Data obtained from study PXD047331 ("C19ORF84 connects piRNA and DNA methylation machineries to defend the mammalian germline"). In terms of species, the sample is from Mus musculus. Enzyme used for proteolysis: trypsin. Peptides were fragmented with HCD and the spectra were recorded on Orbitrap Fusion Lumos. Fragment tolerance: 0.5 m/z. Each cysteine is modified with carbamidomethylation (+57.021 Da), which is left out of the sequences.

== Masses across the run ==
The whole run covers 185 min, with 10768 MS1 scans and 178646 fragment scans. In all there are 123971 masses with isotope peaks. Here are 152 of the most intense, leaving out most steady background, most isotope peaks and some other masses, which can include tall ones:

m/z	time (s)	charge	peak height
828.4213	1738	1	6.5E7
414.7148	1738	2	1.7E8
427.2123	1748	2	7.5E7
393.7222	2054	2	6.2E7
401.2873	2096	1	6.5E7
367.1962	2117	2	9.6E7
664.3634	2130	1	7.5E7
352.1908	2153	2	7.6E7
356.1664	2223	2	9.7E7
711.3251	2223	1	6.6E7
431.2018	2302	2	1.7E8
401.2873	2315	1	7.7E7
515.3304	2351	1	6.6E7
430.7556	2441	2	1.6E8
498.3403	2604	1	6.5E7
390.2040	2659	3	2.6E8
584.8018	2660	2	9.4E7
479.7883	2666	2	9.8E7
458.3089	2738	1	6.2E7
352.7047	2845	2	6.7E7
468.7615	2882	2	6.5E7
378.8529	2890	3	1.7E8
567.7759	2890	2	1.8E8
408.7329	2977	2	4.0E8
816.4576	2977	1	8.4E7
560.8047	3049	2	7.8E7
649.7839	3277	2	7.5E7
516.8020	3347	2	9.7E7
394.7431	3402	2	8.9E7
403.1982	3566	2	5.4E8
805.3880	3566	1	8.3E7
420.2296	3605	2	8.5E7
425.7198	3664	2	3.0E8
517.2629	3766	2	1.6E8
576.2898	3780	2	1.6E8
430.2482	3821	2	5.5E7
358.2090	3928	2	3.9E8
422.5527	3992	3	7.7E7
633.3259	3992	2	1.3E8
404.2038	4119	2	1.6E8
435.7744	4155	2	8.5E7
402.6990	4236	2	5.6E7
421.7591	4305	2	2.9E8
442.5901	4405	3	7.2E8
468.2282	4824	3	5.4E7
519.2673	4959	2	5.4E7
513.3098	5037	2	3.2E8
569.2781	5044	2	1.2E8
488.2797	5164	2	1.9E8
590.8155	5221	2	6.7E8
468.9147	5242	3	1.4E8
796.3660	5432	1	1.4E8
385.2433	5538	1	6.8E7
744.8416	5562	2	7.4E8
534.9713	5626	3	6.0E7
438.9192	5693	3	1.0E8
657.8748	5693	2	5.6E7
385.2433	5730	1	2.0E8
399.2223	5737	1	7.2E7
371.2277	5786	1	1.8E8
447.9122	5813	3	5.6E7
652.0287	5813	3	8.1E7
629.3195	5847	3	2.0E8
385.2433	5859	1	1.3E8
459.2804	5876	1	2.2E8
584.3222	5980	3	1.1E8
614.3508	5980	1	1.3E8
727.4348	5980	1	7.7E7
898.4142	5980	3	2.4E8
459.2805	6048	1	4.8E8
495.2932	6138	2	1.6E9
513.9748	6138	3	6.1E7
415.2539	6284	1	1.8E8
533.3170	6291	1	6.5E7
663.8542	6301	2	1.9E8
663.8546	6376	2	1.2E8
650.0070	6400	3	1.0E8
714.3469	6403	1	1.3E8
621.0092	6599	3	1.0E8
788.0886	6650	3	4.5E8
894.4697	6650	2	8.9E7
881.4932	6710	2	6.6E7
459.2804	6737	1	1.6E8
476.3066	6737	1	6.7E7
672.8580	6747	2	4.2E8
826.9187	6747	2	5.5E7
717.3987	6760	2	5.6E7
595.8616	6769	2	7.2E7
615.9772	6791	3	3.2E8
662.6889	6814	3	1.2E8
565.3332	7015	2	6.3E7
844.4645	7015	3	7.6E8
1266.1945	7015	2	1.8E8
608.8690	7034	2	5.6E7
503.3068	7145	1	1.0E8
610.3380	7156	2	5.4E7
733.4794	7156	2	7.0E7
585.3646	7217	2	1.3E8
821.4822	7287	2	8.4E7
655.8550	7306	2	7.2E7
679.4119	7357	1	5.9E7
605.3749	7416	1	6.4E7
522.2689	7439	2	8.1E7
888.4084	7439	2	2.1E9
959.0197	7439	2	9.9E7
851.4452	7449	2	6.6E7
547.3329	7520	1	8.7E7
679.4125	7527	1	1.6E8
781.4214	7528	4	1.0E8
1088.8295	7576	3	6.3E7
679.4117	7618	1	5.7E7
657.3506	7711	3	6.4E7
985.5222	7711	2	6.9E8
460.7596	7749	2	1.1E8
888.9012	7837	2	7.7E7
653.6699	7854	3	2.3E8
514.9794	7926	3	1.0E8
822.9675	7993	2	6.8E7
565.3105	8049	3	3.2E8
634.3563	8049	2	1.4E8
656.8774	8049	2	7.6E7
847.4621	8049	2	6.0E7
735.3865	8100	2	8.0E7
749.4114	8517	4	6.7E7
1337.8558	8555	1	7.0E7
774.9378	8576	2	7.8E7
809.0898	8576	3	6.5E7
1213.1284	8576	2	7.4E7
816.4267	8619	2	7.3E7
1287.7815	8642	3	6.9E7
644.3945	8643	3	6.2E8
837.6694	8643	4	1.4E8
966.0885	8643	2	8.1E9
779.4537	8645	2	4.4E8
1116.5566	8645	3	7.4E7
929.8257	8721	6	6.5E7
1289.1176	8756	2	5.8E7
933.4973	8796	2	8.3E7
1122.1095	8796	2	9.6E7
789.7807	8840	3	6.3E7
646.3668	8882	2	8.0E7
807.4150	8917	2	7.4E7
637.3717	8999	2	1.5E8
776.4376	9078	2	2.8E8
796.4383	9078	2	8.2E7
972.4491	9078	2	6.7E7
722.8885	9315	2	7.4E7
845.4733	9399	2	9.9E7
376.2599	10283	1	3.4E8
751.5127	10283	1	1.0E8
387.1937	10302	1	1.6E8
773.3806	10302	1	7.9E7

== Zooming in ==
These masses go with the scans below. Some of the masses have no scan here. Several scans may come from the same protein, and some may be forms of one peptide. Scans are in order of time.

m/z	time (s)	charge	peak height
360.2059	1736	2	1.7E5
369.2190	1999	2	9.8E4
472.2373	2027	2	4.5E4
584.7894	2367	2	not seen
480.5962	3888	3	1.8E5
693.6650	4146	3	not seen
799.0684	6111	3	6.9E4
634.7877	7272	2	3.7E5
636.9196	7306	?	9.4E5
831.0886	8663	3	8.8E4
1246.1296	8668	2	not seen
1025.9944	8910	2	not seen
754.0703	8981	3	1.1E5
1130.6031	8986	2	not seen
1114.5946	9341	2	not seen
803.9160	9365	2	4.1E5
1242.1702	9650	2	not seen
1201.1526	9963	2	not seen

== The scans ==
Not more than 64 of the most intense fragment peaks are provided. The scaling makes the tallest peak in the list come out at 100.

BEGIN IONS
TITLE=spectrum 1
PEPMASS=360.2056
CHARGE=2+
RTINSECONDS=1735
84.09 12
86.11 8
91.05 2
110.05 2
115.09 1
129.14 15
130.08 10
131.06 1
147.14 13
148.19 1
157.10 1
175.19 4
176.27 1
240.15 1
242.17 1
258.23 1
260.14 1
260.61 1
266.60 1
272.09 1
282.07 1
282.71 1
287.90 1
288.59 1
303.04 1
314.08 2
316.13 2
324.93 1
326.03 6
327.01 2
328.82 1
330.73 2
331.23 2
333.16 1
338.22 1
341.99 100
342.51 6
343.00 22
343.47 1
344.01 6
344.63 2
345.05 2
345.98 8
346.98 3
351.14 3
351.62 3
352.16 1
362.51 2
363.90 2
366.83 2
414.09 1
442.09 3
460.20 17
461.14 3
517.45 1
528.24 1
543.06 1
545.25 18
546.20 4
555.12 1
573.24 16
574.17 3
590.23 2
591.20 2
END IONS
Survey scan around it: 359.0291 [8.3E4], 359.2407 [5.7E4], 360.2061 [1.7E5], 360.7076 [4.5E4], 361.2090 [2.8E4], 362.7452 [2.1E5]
Interpreted peaks: none made
Top candidate: unknown

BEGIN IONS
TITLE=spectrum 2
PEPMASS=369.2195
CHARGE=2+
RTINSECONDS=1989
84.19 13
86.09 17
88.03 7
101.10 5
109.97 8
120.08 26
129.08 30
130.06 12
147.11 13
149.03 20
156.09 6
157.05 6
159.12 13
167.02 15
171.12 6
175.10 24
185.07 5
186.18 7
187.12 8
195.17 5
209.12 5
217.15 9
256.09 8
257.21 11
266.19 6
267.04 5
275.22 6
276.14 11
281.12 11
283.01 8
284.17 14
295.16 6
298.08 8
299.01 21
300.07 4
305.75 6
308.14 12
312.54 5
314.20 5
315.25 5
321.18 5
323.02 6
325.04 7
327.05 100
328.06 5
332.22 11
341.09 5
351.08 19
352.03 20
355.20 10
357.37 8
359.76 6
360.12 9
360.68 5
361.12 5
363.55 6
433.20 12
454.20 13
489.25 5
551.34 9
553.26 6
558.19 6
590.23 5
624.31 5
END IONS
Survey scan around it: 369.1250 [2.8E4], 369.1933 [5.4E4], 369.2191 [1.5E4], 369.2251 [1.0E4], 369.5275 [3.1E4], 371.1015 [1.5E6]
Interpreted peaks:
  129.08 y(1)-H2O
  284.17 b(3) or y(2)
  147.11 y(1)
  159.12 a(2)
  454.20 y(4) or b(5)
  276.14 y(5)++
  355.20 y(3)
  551.34 y(5)
  360.12 prec-H2O++
  109.97 imm. H
  256.09 a(3)
  187.12 b(2)
Top candidate: VSPVAHK
Confidence: 95%
From: TBC1 domain family member 10A (Tbc1d10a, P58802)

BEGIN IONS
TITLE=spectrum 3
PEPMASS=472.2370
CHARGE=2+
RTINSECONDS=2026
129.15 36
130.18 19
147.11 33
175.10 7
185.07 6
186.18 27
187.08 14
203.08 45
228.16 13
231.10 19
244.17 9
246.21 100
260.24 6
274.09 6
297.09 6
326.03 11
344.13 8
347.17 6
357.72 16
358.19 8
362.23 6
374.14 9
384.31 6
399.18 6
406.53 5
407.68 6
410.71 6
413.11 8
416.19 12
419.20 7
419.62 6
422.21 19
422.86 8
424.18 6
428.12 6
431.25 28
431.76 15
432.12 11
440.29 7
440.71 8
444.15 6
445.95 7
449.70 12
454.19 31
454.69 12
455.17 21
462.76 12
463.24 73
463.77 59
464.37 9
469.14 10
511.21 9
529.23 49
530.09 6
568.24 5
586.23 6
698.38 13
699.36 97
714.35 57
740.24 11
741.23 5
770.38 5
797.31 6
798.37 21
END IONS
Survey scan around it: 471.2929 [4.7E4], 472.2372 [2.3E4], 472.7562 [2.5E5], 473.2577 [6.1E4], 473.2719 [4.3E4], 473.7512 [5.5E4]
Interpreted peaks:
  246.21 y(2)
  463.24 prec-H2O++
  129.15 y(1)-H2O
  147.11 y(1)
  228.16 y(2)-H2O
  698.38 b(6)
  374.14 y(3)
  511.21 y(4)
  797.31 b(7)
  407.68 y(7)++
Top candidate: EGVM[Oxidation]HQVK
Confidence: 98%
From: E3 ubiquitin-protein ligase TRIP12 (Trip12, G5E870)

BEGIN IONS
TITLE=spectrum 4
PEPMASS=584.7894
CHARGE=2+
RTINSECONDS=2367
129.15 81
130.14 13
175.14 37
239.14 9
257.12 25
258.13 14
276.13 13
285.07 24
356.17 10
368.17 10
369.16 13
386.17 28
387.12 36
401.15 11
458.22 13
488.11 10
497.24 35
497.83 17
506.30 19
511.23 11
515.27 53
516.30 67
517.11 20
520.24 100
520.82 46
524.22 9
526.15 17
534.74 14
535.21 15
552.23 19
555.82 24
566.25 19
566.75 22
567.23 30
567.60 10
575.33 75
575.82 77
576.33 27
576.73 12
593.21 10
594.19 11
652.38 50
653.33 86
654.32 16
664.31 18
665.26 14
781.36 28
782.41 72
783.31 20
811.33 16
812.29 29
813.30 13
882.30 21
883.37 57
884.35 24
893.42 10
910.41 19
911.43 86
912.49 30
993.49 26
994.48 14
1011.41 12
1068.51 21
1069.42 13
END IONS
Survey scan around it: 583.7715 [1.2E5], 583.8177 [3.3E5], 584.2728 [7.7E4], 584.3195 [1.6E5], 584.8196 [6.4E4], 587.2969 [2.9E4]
Interpreted peaks:
  520.24 y(10)++
  575.82 prec-H2O++
  782.41 y(7)
  515.27 b(6)
  175.14 y(1)
  387.12 b(4)
  497.24 b(6)-H2O
  783.31 y(7) isotope
  910.41 y(9)
  369.16 b(4)-H2O
  458.22 b(5)
  401.15 y(3)
  594.19 b(7)-H2O
  893.42 y(9)-NH3
  356.17 y(6)++
Top candidate: EEAGAGPRPER
Confidence: 99%
From: Zinc finger X-linked protein ZXDB (Zxdb, A2CE44)

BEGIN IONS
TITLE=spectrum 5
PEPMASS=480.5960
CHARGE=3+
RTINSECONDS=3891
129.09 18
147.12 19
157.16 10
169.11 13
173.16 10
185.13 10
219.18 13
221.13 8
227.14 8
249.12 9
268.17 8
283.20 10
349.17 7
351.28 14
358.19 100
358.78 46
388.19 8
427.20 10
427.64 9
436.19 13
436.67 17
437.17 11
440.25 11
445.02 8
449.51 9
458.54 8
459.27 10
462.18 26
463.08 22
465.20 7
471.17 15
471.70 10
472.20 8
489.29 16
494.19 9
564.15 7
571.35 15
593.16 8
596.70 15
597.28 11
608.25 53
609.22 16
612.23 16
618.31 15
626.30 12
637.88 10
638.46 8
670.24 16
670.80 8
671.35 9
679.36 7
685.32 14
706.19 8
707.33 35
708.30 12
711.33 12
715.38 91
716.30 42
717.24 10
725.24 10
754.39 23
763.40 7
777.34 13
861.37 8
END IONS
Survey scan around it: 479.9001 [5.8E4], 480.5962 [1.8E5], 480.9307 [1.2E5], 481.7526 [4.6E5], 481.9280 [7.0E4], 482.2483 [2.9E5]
Interpreted peaks:
  358.19 y(7)++
  715.38 y(7)
  608.25 b(6)-H2O
  716.30 y(7) isotope
  707.33 b(7)-H2O
  147.12 y(1)
  129.09 y(1)-H2O
  489.29 y(5)
  609.22 b(6)-H2O isotope
  618.31 y(6)
  626.30 b(6)
  708.30 b(7)-H2O isotope
  440.25 b(4)-H2O
  725.24 b(7)
  173.16 a(2)
  388.19 y(4)
  349.17 y(7)-H2O++
Top candidate: EAEKPAVPETAGIK
Confidence: 95%
From: DNA methyltransferase 1-associated protein 1 (Dmap1, Q9JI44)

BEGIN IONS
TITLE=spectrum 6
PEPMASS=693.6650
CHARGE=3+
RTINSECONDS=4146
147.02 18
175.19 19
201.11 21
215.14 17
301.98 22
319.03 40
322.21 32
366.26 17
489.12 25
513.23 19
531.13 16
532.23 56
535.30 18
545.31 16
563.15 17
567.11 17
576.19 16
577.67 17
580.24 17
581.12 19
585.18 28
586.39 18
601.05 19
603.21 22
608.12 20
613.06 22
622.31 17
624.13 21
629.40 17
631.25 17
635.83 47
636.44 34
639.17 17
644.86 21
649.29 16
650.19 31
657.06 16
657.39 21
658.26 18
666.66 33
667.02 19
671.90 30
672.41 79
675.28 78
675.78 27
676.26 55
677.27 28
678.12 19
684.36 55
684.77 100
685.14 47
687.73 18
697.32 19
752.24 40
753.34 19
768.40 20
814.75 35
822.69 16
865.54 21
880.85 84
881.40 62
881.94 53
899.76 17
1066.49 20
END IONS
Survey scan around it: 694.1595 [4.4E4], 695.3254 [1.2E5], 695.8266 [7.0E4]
Interpreted peaks:
  880.85 y(18)++
  532.23 y(4)
  752.24 y(6)
  319.03 b(3)
  301.98 b(3)-NH3
  865.54 y(7)
  1066.49 y(10)
  768.40 y(16)++ or b(7)-NH3
  608.12 b(14)++
  175.19 y(1)
  753.34 y(6) isotope
  687.73 prec-H2O+++
  822.69 b(18)++
Top candidate: GNM[Oxidation]PQR[Dimethyl]GGGGGSGGIGYPYPR
Confidence: 80%
Also possible: something else, 20%
From: Heterogeneous nuclear ribonucleoprotein U (Hnrnpu, Q8VEK3), if the peptide is right

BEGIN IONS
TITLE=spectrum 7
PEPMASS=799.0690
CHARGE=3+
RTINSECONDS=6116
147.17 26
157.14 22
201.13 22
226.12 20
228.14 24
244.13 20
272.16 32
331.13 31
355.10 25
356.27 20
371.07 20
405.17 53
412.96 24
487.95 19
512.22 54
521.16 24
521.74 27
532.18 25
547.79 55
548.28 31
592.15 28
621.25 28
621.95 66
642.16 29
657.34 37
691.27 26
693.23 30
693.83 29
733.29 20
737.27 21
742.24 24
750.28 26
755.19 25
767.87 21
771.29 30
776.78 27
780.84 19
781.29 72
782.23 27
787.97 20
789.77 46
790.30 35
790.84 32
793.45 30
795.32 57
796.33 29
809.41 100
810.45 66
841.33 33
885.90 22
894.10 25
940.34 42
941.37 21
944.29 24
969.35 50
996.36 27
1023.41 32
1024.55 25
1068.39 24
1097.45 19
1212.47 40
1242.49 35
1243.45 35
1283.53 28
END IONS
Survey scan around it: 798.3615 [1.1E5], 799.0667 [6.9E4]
Interpreted peaks:
  809.41 y(8)
  810.45 y(8) isotope
  547.79 b(12)-H2O++
  405.17 y(8)++
  969.35 y(9)
  940.34 b(10)
  1212.47 y(12)
  841.33 b(9)
  331.13 y(3)
  642.16 y(13)++
  621.25 b(14)++
  592.15 b(13)++
  1283.53 y(13)
  147.17 y(1)
  355.10 b(4)
  521.16 b(11)++ or y(10)++
  742.24 b(8)
  941.37 b(10) isotope
  244.13 y(2)
  226.12 y(2)-H2O
Top candidate: SPGLSQATVVTAAGDACPPQGVSPK
Confidence: 99%
From: TBC1 domain family member 10A (Tbc1d10a, P58802)

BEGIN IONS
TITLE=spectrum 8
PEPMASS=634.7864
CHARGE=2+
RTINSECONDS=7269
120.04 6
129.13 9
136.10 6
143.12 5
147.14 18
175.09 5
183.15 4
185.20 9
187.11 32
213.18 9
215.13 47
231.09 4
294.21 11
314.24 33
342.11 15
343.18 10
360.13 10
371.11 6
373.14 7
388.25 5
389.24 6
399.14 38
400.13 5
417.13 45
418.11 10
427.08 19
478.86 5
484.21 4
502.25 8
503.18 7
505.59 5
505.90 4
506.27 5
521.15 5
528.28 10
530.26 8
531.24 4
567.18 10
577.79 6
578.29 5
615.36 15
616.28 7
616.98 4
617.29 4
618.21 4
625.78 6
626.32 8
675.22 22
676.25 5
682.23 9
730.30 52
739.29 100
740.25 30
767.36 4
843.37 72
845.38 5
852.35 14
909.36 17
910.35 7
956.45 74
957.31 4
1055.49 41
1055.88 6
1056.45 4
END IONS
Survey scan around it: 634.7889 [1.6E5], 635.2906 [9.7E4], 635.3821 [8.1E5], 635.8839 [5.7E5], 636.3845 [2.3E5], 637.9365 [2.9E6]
Interpreted peaks:
  739.29 y(6)
  417.13 b(4)
  399.14 b(4)-H2O
  740.25 y(6) isotope
  427.08 y(7)++
  147.14 y(1)
  909.36 y(8)
  342.11 b(3)-H2O
  852.35 y(7)
  294.21 y(2)
  567.18 y(4)
  418.11 b(4) isotope
  360.13 b(3)
  682.23 y(5)
  129.13 y(1)-H2O
  502.25 a(5)
  530.26 b(5)
  910.35 y(8) isotope
  625.78 prec-H2O++
  120.04 imm. F
  845.38 b(8)-NH3
  231.09 a(2)
Top candidate: [Gln->pyro-Glu]-QFTGLGDCIM[Oxidation]K
Confidence: 99%
From: ADP/ATP translocase 4 (Slc25a31, Q3V132)

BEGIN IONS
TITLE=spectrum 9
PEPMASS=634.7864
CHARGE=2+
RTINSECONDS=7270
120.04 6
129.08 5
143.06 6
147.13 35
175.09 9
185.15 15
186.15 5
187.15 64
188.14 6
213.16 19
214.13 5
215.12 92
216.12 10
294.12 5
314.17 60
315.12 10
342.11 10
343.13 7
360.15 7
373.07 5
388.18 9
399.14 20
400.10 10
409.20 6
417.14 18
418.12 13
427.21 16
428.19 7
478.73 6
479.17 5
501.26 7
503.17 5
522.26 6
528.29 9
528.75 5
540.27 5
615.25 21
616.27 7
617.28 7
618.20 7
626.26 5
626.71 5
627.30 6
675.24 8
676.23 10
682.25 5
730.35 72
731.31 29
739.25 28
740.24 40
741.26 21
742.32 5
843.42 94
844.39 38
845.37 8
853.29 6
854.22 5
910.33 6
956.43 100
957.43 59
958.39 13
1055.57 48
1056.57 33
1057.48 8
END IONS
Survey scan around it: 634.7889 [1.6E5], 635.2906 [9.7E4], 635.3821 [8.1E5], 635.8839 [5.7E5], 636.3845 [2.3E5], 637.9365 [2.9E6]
The same precursor as scan 8 and at about the same time. The peaks in common include scan 8's b(3), b(4), y(1), y(2), y(5) and y(6).
Interpreted peaks:
  147.13 y(1)
  739.25 y(6)
  399.14 b(4)-H2O
  417.14 b(4)
  342.11 b(3)-H2O
  360.15 b(3)
  120.04 imm. F
  294.12 y(2)
  129.08 y(1)-H2O
  682.25 y(5)
Top candidate: [Gln->pyro-Glu]-QFTGLGDCIM[Oxidation]K
Confidence: 98%
From: ADP/ATP translocase 4 (Slc25a31, Q3V132)

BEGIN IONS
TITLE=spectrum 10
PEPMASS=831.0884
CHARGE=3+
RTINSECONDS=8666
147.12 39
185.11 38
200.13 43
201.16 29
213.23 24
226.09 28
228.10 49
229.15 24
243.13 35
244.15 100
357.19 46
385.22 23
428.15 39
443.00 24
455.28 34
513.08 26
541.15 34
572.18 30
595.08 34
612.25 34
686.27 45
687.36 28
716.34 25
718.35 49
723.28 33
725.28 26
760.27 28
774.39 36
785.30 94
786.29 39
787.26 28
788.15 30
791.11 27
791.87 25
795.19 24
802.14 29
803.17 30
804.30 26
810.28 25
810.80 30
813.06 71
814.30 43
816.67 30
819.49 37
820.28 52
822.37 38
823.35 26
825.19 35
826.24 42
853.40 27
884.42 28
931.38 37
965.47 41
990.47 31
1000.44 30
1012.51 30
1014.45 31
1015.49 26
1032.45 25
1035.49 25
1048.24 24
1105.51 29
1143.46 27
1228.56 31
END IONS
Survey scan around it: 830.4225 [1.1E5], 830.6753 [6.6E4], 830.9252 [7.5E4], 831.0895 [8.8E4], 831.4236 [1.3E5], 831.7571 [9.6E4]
Interpreted peaks:
  244.15 y(2)
  785.30 y(7)
  228.10 b(2)
  357.19 y(3) or b(3)
  686.27 y(6)
  200.13 a(2)
  826.24 y(14)++
  147.12 y(1)
  428.15 b(4)
  786.29 y(7) isotope
  825.19 prec-H2O+++
  541.15 b(5)
  612.25 b(6)
  1228.56 y(11)
  1012.51 y(9)
  226.09 y(2)-H2O
  884.42 y(8)
  725.28 b(7)
  1032.45 y(18)++
  795.19 b(14)-H2O++
  443.00 y(8)++
Top candidate: NLEALALDM[Oxidation]M[Oxidation]ESEQVVDLTLPK
Confidence: 90%
From: X-ray repair cross-complementing protein 6 (Xrcc6, P23475)

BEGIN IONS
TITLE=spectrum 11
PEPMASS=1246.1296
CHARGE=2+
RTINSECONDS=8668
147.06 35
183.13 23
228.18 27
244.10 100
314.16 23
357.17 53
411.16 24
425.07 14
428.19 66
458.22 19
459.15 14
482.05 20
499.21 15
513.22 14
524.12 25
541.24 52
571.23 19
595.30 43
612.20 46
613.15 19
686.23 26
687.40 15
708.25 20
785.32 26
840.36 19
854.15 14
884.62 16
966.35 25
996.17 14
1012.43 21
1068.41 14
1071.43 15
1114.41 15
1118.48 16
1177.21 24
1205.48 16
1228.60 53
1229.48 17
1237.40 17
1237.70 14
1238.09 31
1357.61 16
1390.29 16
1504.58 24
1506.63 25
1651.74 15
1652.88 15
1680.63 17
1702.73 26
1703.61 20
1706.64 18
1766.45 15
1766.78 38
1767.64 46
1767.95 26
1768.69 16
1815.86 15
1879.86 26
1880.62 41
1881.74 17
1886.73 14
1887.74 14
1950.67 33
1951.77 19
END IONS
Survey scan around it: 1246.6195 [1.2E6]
Same neutral mass as scan 10, in a different charge state and at about the same time. Recurring here: scan 10's b(6), y(1), y(2), y(6), y(7), y(8), y(9) and y(11).
Interpreted peaks:
  244.10 y(2)
  428.19 b(4)
  1228.60 y(11)
  357.17 y(3)
  541.24 b(5)
  1767.64 y(15) isotope
  612.20 b(6)
  595.30 b(6)-NH3
  1766.78 y(15)
  147.06 y(1)
  1238.09 prec-NH3++
  228.18 b(2)
  686.23 y(6)
  785.32 y(7)
  1879.86 y(16)
  524.12 b(5)-NH3
  1504.58 y(13)
  411.16 b(4)-NH3
  1012.43 y(9)
  708.25 b(7)-NH3
  840.36 b(8)
  458.22 y(4)
  571.23 y(5)
  613.15 b(6) isotope
  1706.64 b(15)
  1229.48 y(11) isotope
  884.62 y(8)
  1357.61 y(12)
  1652.88 y(14) isotope
  687.40 y(6) isotope
  1651.74 y(14)
  513.22 a(5)
Top candidate: NLEALALDM[Oxidation]M[Oxidation]ESEQVVDLTLPK
Confidence: 90%
From: X-ray repair cross-complementing protein 6 (Xrcc6, P23475)

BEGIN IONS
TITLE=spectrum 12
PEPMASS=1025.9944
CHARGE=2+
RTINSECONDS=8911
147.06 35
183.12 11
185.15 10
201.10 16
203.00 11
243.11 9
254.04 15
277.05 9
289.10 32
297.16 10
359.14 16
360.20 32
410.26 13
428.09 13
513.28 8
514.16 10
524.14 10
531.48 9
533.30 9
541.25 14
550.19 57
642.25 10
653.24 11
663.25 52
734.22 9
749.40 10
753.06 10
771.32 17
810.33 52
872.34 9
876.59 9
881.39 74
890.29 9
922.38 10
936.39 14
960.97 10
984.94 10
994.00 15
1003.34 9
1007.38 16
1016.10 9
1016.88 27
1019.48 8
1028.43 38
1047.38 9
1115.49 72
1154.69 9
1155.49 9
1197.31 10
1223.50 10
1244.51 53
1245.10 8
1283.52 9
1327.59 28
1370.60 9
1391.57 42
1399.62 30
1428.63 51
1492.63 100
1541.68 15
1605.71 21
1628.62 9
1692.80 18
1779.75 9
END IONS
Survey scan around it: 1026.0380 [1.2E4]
Interpreted peaks:
  1492.63 y(13)
  881.39 y(8)
  1115.49 y(10)
  550.19 y(5)
  1244.51 y(11)
  810.33 y(7)
  663.25 y(6)
  1391.57 y(12)
  1028.43 y(9)
  360.20 y(4)
  289.10 y(3)
  1016.88 prec-H2O++
  1605.71 y(14)
  1692.80 y(15)
  359.14 b(4)
  201.10 b(2)
  254.04 b(3)-H2O
  936.39 b(9)
  541.25 b(6)-H2O
  428.09 b(5)-H2O
  183.12 b(2)-H2O
  1223.50 b(12)-H2O
  642.25 b(7)-H2O
  1370.60 b(13)-H2O
  1779.75 y(16)
  890.29 y(16)++
Top candidate: LSASSLTM[Oxidation]ESFAFLW[Trp->Kynurenin]AGGR
Confidence: 90%
From: Heterogeneous nuclear ribonucleoprotein U (Hnrnpu, Q8VEK3)

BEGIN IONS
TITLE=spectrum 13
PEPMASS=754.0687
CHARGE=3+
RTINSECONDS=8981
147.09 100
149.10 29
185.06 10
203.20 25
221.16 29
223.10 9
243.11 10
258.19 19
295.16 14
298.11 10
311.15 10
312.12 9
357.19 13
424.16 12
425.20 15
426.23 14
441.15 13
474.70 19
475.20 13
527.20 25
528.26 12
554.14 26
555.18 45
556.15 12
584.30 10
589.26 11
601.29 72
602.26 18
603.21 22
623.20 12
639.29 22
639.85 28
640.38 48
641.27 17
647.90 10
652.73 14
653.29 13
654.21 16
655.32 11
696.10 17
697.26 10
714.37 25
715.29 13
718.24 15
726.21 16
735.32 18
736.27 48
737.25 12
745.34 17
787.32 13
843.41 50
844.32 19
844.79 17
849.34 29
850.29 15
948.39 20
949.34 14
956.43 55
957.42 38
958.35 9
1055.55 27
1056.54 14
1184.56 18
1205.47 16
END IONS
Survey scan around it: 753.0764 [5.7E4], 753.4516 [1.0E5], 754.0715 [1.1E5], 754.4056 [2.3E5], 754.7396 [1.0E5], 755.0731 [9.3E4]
Interpreted peaks:
  601.29 y(5)
  956.43 y(8)
  843.41 y(7)
  736.27 b(6)
  957.42 y(8) isotope
  849.34 b(7)
  1055.55 y(9)
  714.37 y(6)
  203.20 y(3)++
  603.21 b(10)++
  948.39 b(8)
  844.32 y(7) isotope
  1184.56 y(10)
  602.26 y(5) isotope
  1205.47 b(10)
  718.24 b(6)-H2O
  850.29 b(7) isotope
  949.34 b(8) isotope
  652.73 b(11)++
  1056.54 y(9) isotope
  715.29 y(6) isotope
  737.25 b(6) isotope
  589.26 b(5)
  243.11 b(2)-H2O
Top candidate: IM[Oxidation]QEAFLVQEVIELPVTER
Confidence: 99%
From: TBC1 domain family member 10A (Tbc1d10a, P58802)

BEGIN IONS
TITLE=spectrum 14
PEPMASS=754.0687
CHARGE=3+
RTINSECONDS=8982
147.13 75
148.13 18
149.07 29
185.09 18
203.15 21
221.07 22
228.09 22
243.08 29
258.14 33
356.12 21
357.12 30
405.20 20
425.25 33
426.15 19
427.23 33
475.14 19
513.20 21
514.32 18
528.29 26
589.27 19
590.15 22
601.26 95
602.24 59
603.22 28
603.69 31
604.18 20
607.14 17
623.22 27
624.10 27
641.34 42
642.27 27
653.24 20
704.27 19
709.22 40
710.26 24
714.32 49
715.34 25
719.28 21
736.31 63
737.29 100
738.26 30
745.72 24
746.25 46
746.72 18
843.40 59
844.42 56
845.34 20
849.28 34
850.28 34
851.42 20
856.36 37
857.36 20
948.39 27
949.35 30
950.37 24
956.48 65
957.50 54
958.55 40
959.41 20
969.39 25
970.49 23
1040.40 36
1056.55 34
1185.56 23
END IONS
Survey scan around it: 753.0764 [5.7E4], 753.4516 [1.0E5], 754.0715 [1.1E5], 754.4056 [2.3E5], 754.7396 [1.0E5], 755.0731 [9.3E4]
The same precursor as scan 13 and at about the same time. The peaks in common include scan 13's b(7), b(8), b(10)++, y(3)++, y(5), y(6), y(7) and y(8).
Interpreted peaks:
  601.26 y(5)
  956.48 y(8)
  736.31 b(6)
  843.40 y(7)
  714.32 y(6)
  709.22 b(12)++
  849.28 b(7)
  603.69 b(10)++
  243.08 b(2)-H2O
  948.39 b(8)
  528.29 y(9)++
  715.34 y(6) isotope
  719.28 b(6)-NH3
  203.15 y(3)++
  405.20 y(3)
  653.24 b(11)++
  589.27 b(5)
Top candidate: IM[Oxidation]QEAFLVQEVIELPVTER
Confidence: 99%
From: TBC1 domain family member 10A (Tbc1d10a, P58802)

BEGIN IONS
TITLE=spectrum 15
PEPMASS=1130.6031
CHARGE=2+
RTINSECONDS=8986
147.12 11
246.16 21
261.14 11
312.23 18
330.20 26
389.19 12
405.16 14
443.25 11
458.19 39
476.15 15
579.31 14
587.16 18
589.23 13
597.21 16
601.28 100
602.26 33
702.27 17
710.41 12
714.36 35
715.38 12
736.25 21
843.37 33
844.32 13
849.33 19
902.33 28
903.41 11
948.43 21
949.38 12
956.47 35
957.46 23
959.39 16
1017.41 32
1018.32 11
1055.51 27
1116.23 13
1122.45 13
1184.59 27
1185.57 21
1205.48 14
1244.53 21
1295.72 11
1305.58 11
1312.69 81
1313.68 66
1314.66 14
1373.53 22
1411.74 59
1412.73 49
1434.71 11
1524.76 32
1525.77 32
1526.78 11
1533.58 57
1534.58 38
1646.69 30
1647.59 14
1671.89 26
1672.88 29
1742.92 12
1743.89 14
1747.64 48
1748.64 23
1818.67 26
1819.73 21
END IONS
The same neutral mass as scan 13, in a different charge state and at about the same time. The peaks in common include scan 13's b(8), b(10), y(5), y(6), y(7), y(8), y(9) and y(10).
Interpreted peaks:
  601.28 y(5)
  1312.69 y(11)
  1313.68 y(11) isotope
  1411.74 y(12)
  1412.73 y(12) isotope
  956.47 y(8)
  714.36 y(6)
  602.26 y(5) isotope
  843.37 y(7)
  1524.76 y(13)
  1525.77 y(13) isotope
  1672.88 y(14) isotope
  1055.51 y(9)
  1184.59 y(10)
  1671.89 y(14)
  957.46 y(8) isotope
  736.25 b(6)
  948.43 b(8)
  1185.57 y(10) isotope
  849.33 b(7)
  405.16 y(3)
  1205.48 b(10)
  1743.89 y(15) isotope
  844.32 y(7) isotope
  589.23 b(5)
  1742.92 y(15)
  715.38 y(6) isotope
  949.38 b(8) isotope
  389.19 b(3)
  261.14 b(2)
  1295.72 y(11)-NH3
Top candidate: IM[Oxidation]QEAFLVQEVIELPVTER
Confidence: 99%
From: TBC1 domain family member 10A (Tbc1d10a, P58802)

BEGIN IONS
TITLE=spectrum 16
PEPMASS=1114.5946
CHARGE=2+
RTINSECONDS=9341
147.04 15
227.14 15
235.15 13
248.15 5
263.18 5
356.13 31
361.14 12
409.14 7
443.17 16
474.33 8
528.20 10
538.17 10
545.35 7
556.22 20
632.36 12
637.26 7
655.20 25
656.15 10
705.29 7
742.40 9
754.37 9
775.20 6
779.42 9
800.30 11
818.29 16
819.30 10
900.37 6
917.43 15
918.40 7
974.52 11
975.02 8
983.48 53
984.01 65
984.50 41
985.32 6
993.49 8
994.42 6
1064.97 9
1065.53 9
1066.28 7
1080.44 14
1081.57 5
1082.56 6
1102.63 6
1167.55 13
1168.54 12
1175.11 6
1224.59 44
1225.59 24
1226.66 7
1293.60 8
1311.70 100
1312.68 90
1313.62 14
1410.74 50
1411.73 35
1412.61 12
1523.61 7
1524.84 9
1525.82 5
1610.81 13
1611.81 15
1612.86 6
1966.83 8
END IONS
Interpreted peaks:
  1311.70 y(13)
  1312.68 y(13) isotope
  984.01 y(19)++
  1410.74 y(14)
  1224.59 y(12)
  1411.73 y(14) isotope
  1225.59 y(12) isotope
  818.29 b(7)
  147.04 y(1)
  917.43 b(8)
  1611.81 y(16) isotope
  1080.44 y(10)
  1610.81 y(16)
  1167.55 y(11)
  235.15 a(2)
  632.36 y(6)
  361.14 y(3)
  1168.54 y(11) isotope
  974.52 y(19)-H2O++
  800.30 b(7)-H2O
  528.20 y(5)-NH3
  819.30 b(7) isotope
  1064.97 y(20)++
  779.42 y(7)
  993.49 y(9)
  1293.60 y(13)-H2O
  474.33 y(4)
  705.29 b(6)
  918.40 b(8) isotope
  545.35 y(5)
  994.42 y(9) isotope
  900.37 b(8)-NH3
  248.15 y(2)
  1081.57 y(10) isotope
  263.18 b(2)
Top candidate: VYPEESLVSGSSTLFSALLTK
Confidence: 90%
From: X-ray repair cross-complementing protein 6 (Xrcc6, P23475)

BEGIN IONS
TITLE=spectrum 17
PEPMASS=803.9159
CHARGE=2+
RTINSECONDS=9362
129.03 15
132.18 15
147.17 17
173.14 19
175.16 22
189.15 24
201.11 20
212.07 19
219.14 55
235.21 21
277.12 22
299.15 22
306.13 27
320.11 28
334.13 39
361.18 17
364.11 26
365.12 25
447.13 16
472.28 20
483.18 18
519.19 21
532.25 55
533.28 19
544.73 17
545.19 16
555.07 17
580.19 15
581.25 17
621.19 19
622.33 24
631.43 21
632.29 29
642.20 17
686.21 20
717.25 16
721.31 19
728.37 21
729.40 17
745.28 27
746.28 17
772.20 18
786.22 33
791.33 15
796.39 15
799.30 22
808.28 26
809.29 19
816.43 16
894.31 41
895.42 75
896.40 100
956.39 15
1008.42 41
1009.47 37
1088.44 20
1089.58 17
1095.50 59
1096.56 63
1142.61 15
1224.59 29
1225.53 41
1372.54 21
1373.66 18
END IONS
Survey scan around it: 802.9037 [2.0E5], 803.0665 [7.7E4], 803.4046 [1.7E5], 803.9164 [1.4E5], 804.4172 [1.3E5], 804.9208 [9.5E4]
Interpreted peaks:
  219.14 y(2)
  334.13 b(2)
  632.29 b(5)
  320.11 y(3)
  306.13 a(2)
  745.28 b(6)
  799.30 b(7)-NH3
  519.19 y(6)
  728.37 b(6)-NH3
  1088.44 b(11)
  201.11 y(2)-H2O
  746.28 b(6) isotope
  447.13 b(3)
  816.43 b(7)
  1142.61 b(12)-NH3 or y(14)-H2O
  791.33 y(10)
  132.18 y(1)
Top candidate: WFLANLASGGAAGATSL
Confidence: 99%
From: ADP/ATP translocase 4 (Slc25a31, Q3V132)

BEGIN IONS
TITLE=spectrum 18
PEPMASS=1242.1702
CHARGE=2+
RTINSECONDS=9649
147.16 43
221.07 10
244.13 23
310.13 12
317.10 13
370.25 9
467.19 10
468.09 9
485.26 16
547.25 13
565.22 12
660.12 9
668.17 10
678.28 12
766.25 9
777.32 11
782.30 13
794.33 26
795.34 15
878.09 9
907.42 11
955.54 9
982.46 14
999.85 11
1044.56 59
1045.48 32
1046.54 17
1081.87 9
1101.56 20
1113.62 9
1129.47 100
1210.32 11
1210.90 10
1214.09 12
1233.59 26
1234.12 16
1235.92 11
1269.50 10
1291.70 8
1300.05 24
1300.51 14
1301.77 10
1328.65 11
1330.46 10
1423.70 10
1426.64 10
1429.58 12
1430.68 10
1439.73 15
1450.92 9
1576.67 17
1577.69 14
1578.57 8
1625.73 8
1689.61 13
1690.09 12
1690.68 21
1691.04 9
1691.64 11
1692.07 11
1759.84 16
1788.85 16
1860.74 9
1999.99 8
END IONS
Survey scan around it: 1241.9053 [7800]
Interpreted peaks:
  1044.56 y(9)
  147.16 y(1)
  1045.48 y(9) isotope
  794.33 b(7)
  1576.67 y(14)
  1788.85 y(16)
  485.26 b(4)
  1439.73 b(13)
  795.34 b(7) isotope
  1577.69 y(14) isotope
  1689.61 y(15)
  317.10 y(3)
  547.25 y(5)
  565.22 b(5)-NH3
  678.28 b(6)-NH3
  1429.58 y(13)
  907.42 b(8)
  1328.65 y(12)
  777.32 b(7)-NH3
  467.19 b(4)-H2O
  1430.68 y(13) isotope
  660.12 y(6)
  370.25 b(3)
  766.25 a(7)
Top candidate: QLQDPLVIM[Oxidation]TGNIPTWLTELGK
Confidence: 99%
From: E3 ubiquitin-protein ligase TRIP12 (Trip12, G5E870)

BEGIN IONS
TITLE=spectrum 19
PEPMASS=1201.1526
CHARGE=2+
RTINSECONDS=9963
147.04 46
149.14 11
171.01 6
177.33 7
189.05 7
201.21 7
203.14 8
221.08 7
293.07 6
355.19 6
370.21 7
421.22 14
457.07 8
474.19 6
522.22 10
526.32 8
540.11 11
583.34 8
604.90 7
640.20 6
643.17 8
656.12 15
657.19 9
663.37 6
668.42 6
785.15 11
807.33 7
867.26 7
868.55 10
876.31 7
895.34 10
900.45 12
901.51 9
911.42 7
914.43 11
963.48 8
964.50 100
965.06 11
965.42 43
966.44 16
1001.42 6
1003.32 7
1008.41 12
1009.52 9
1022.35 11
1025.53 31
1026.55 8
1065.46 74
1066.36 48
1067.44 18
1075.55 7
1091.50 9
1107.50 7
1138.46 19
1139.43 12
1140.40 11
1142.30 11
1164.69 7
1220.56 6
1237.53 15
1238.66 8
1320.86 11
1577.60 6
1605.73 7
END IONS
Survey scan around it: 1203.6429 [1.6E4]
Interpreted peaks:
  964.50 y(9)
  1065.46 y(10)
  1066.36 y(10) isotope
  1025.53 b(9)
  1138.46 b(10)
  656.12 b(6)
  1237.53 b(11)
  1139.43 b(10) isotope
  1008.41 b(9)-NH3
  540.11 b(5)-NH3
  895.34 b(8)-NH3
  1009.52 b(9)-NH3 isotope
  1238.66 b(11) isotope
  1026.55 b(9) isotope
  457.07 y(4)
  201.21 a(2)
  867.26 y(8)
  1164.69 y(11)
  370.21 y(3)
  1220.56 b(11)-NH3
  640.20 y(6)-NH3
Top candidate: DLLTNVQQLLVVTPPILSSGM[Oxidation]F
Confidence: 90%
From: E3 ubiquitin-protein ligase TRIP12 (Trip12, G5E870)

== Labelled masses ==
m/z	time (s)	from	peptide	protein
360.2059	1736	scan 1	unassigned	-
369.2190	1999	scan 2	VSPVAHK	Tbc1d10a
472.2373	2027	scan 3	EGVM[Oxidation]HQVK	Trip12
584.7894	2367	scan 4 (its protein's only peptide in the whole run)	EEAGAGPRPER	Zxdb (rests on one peptide)
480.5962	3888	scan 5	EAEKPAVPETAGIK	Dmap1
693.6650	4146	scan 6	GNM[Oxidation]PQR[Dimethyl]GGGGGSGGIGYPYPR (uncertain)	Hnrnpu, if the peptide is right
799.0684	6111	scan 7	SPGLSQATVVTAAGDACPPQGVSPK	Tbc1d10a
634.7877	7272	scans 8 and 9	[Gln->pyro-Glu]-QFTGLGDCIM[Oxidation]K	Slc25a31
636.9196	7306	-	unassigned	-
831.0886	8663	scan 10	NLEALALDM[Oxidation]M[Oxidation]ESEQVVDLTLPK	Xrcc6
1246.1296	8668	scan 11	NLEALALDM[Oxidation]M[Oxidation]ESEQVVDLTLPK	Xrcc6
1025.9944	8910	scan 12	LSASSLTM[Oxidation]ESFAFLW[Trp->Kynurenin]AGGR	Hnrnpu
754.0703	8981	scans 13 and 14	IM[Oxidation]QEAFLVQEVIELPVTER	Tbc1d10a
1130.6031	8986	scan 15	IM[Oxidation]QEAFLVQEVIELPVTER	Tbc1d10a
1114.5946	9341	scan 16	VYPEESLVSGSSTLFSALLTK	Xrcc6
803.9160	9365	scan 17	WFLANLASGGAAGATSL	Slc25a31
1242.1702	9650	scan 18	QLQDPLVIM[Oxidation]TGNIPTWLTELGK	Trip12
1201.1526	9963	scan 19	DLLTNVQQLLVVTPPILSSGM[Oxidation]F	Trip12

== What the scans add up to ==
- Scans 2, 7, 13, 14 and 15: 3 peptides of TBC1 domain family member 10A (Tbc1d10a, P58802). These scans cover residues 252-258, 341-359 and 445-469 of its 500 residues.
- Scans 3, 18 and 19: 3 peptides of E3 ubiquitin-protein ligase TRIP12 (Trip12, G5E870). These scans cover residues 653-674, 957-964 and 1548-1569 of its 2025 residues.
- Scans 8, 9 and 17: 2 peptides of ADP/ATP translocase 4 (Slc25a31, Q3V132). These scans cover residues 125-141 and 166-176 of its 320 residues.
- Scans 10, 11 and 16: 2 peptides of X-ray repair cross-complementing protein 6 (Xrcc6, P23475). These scans cover residues 366-386 and 487-508 of its 608 residues.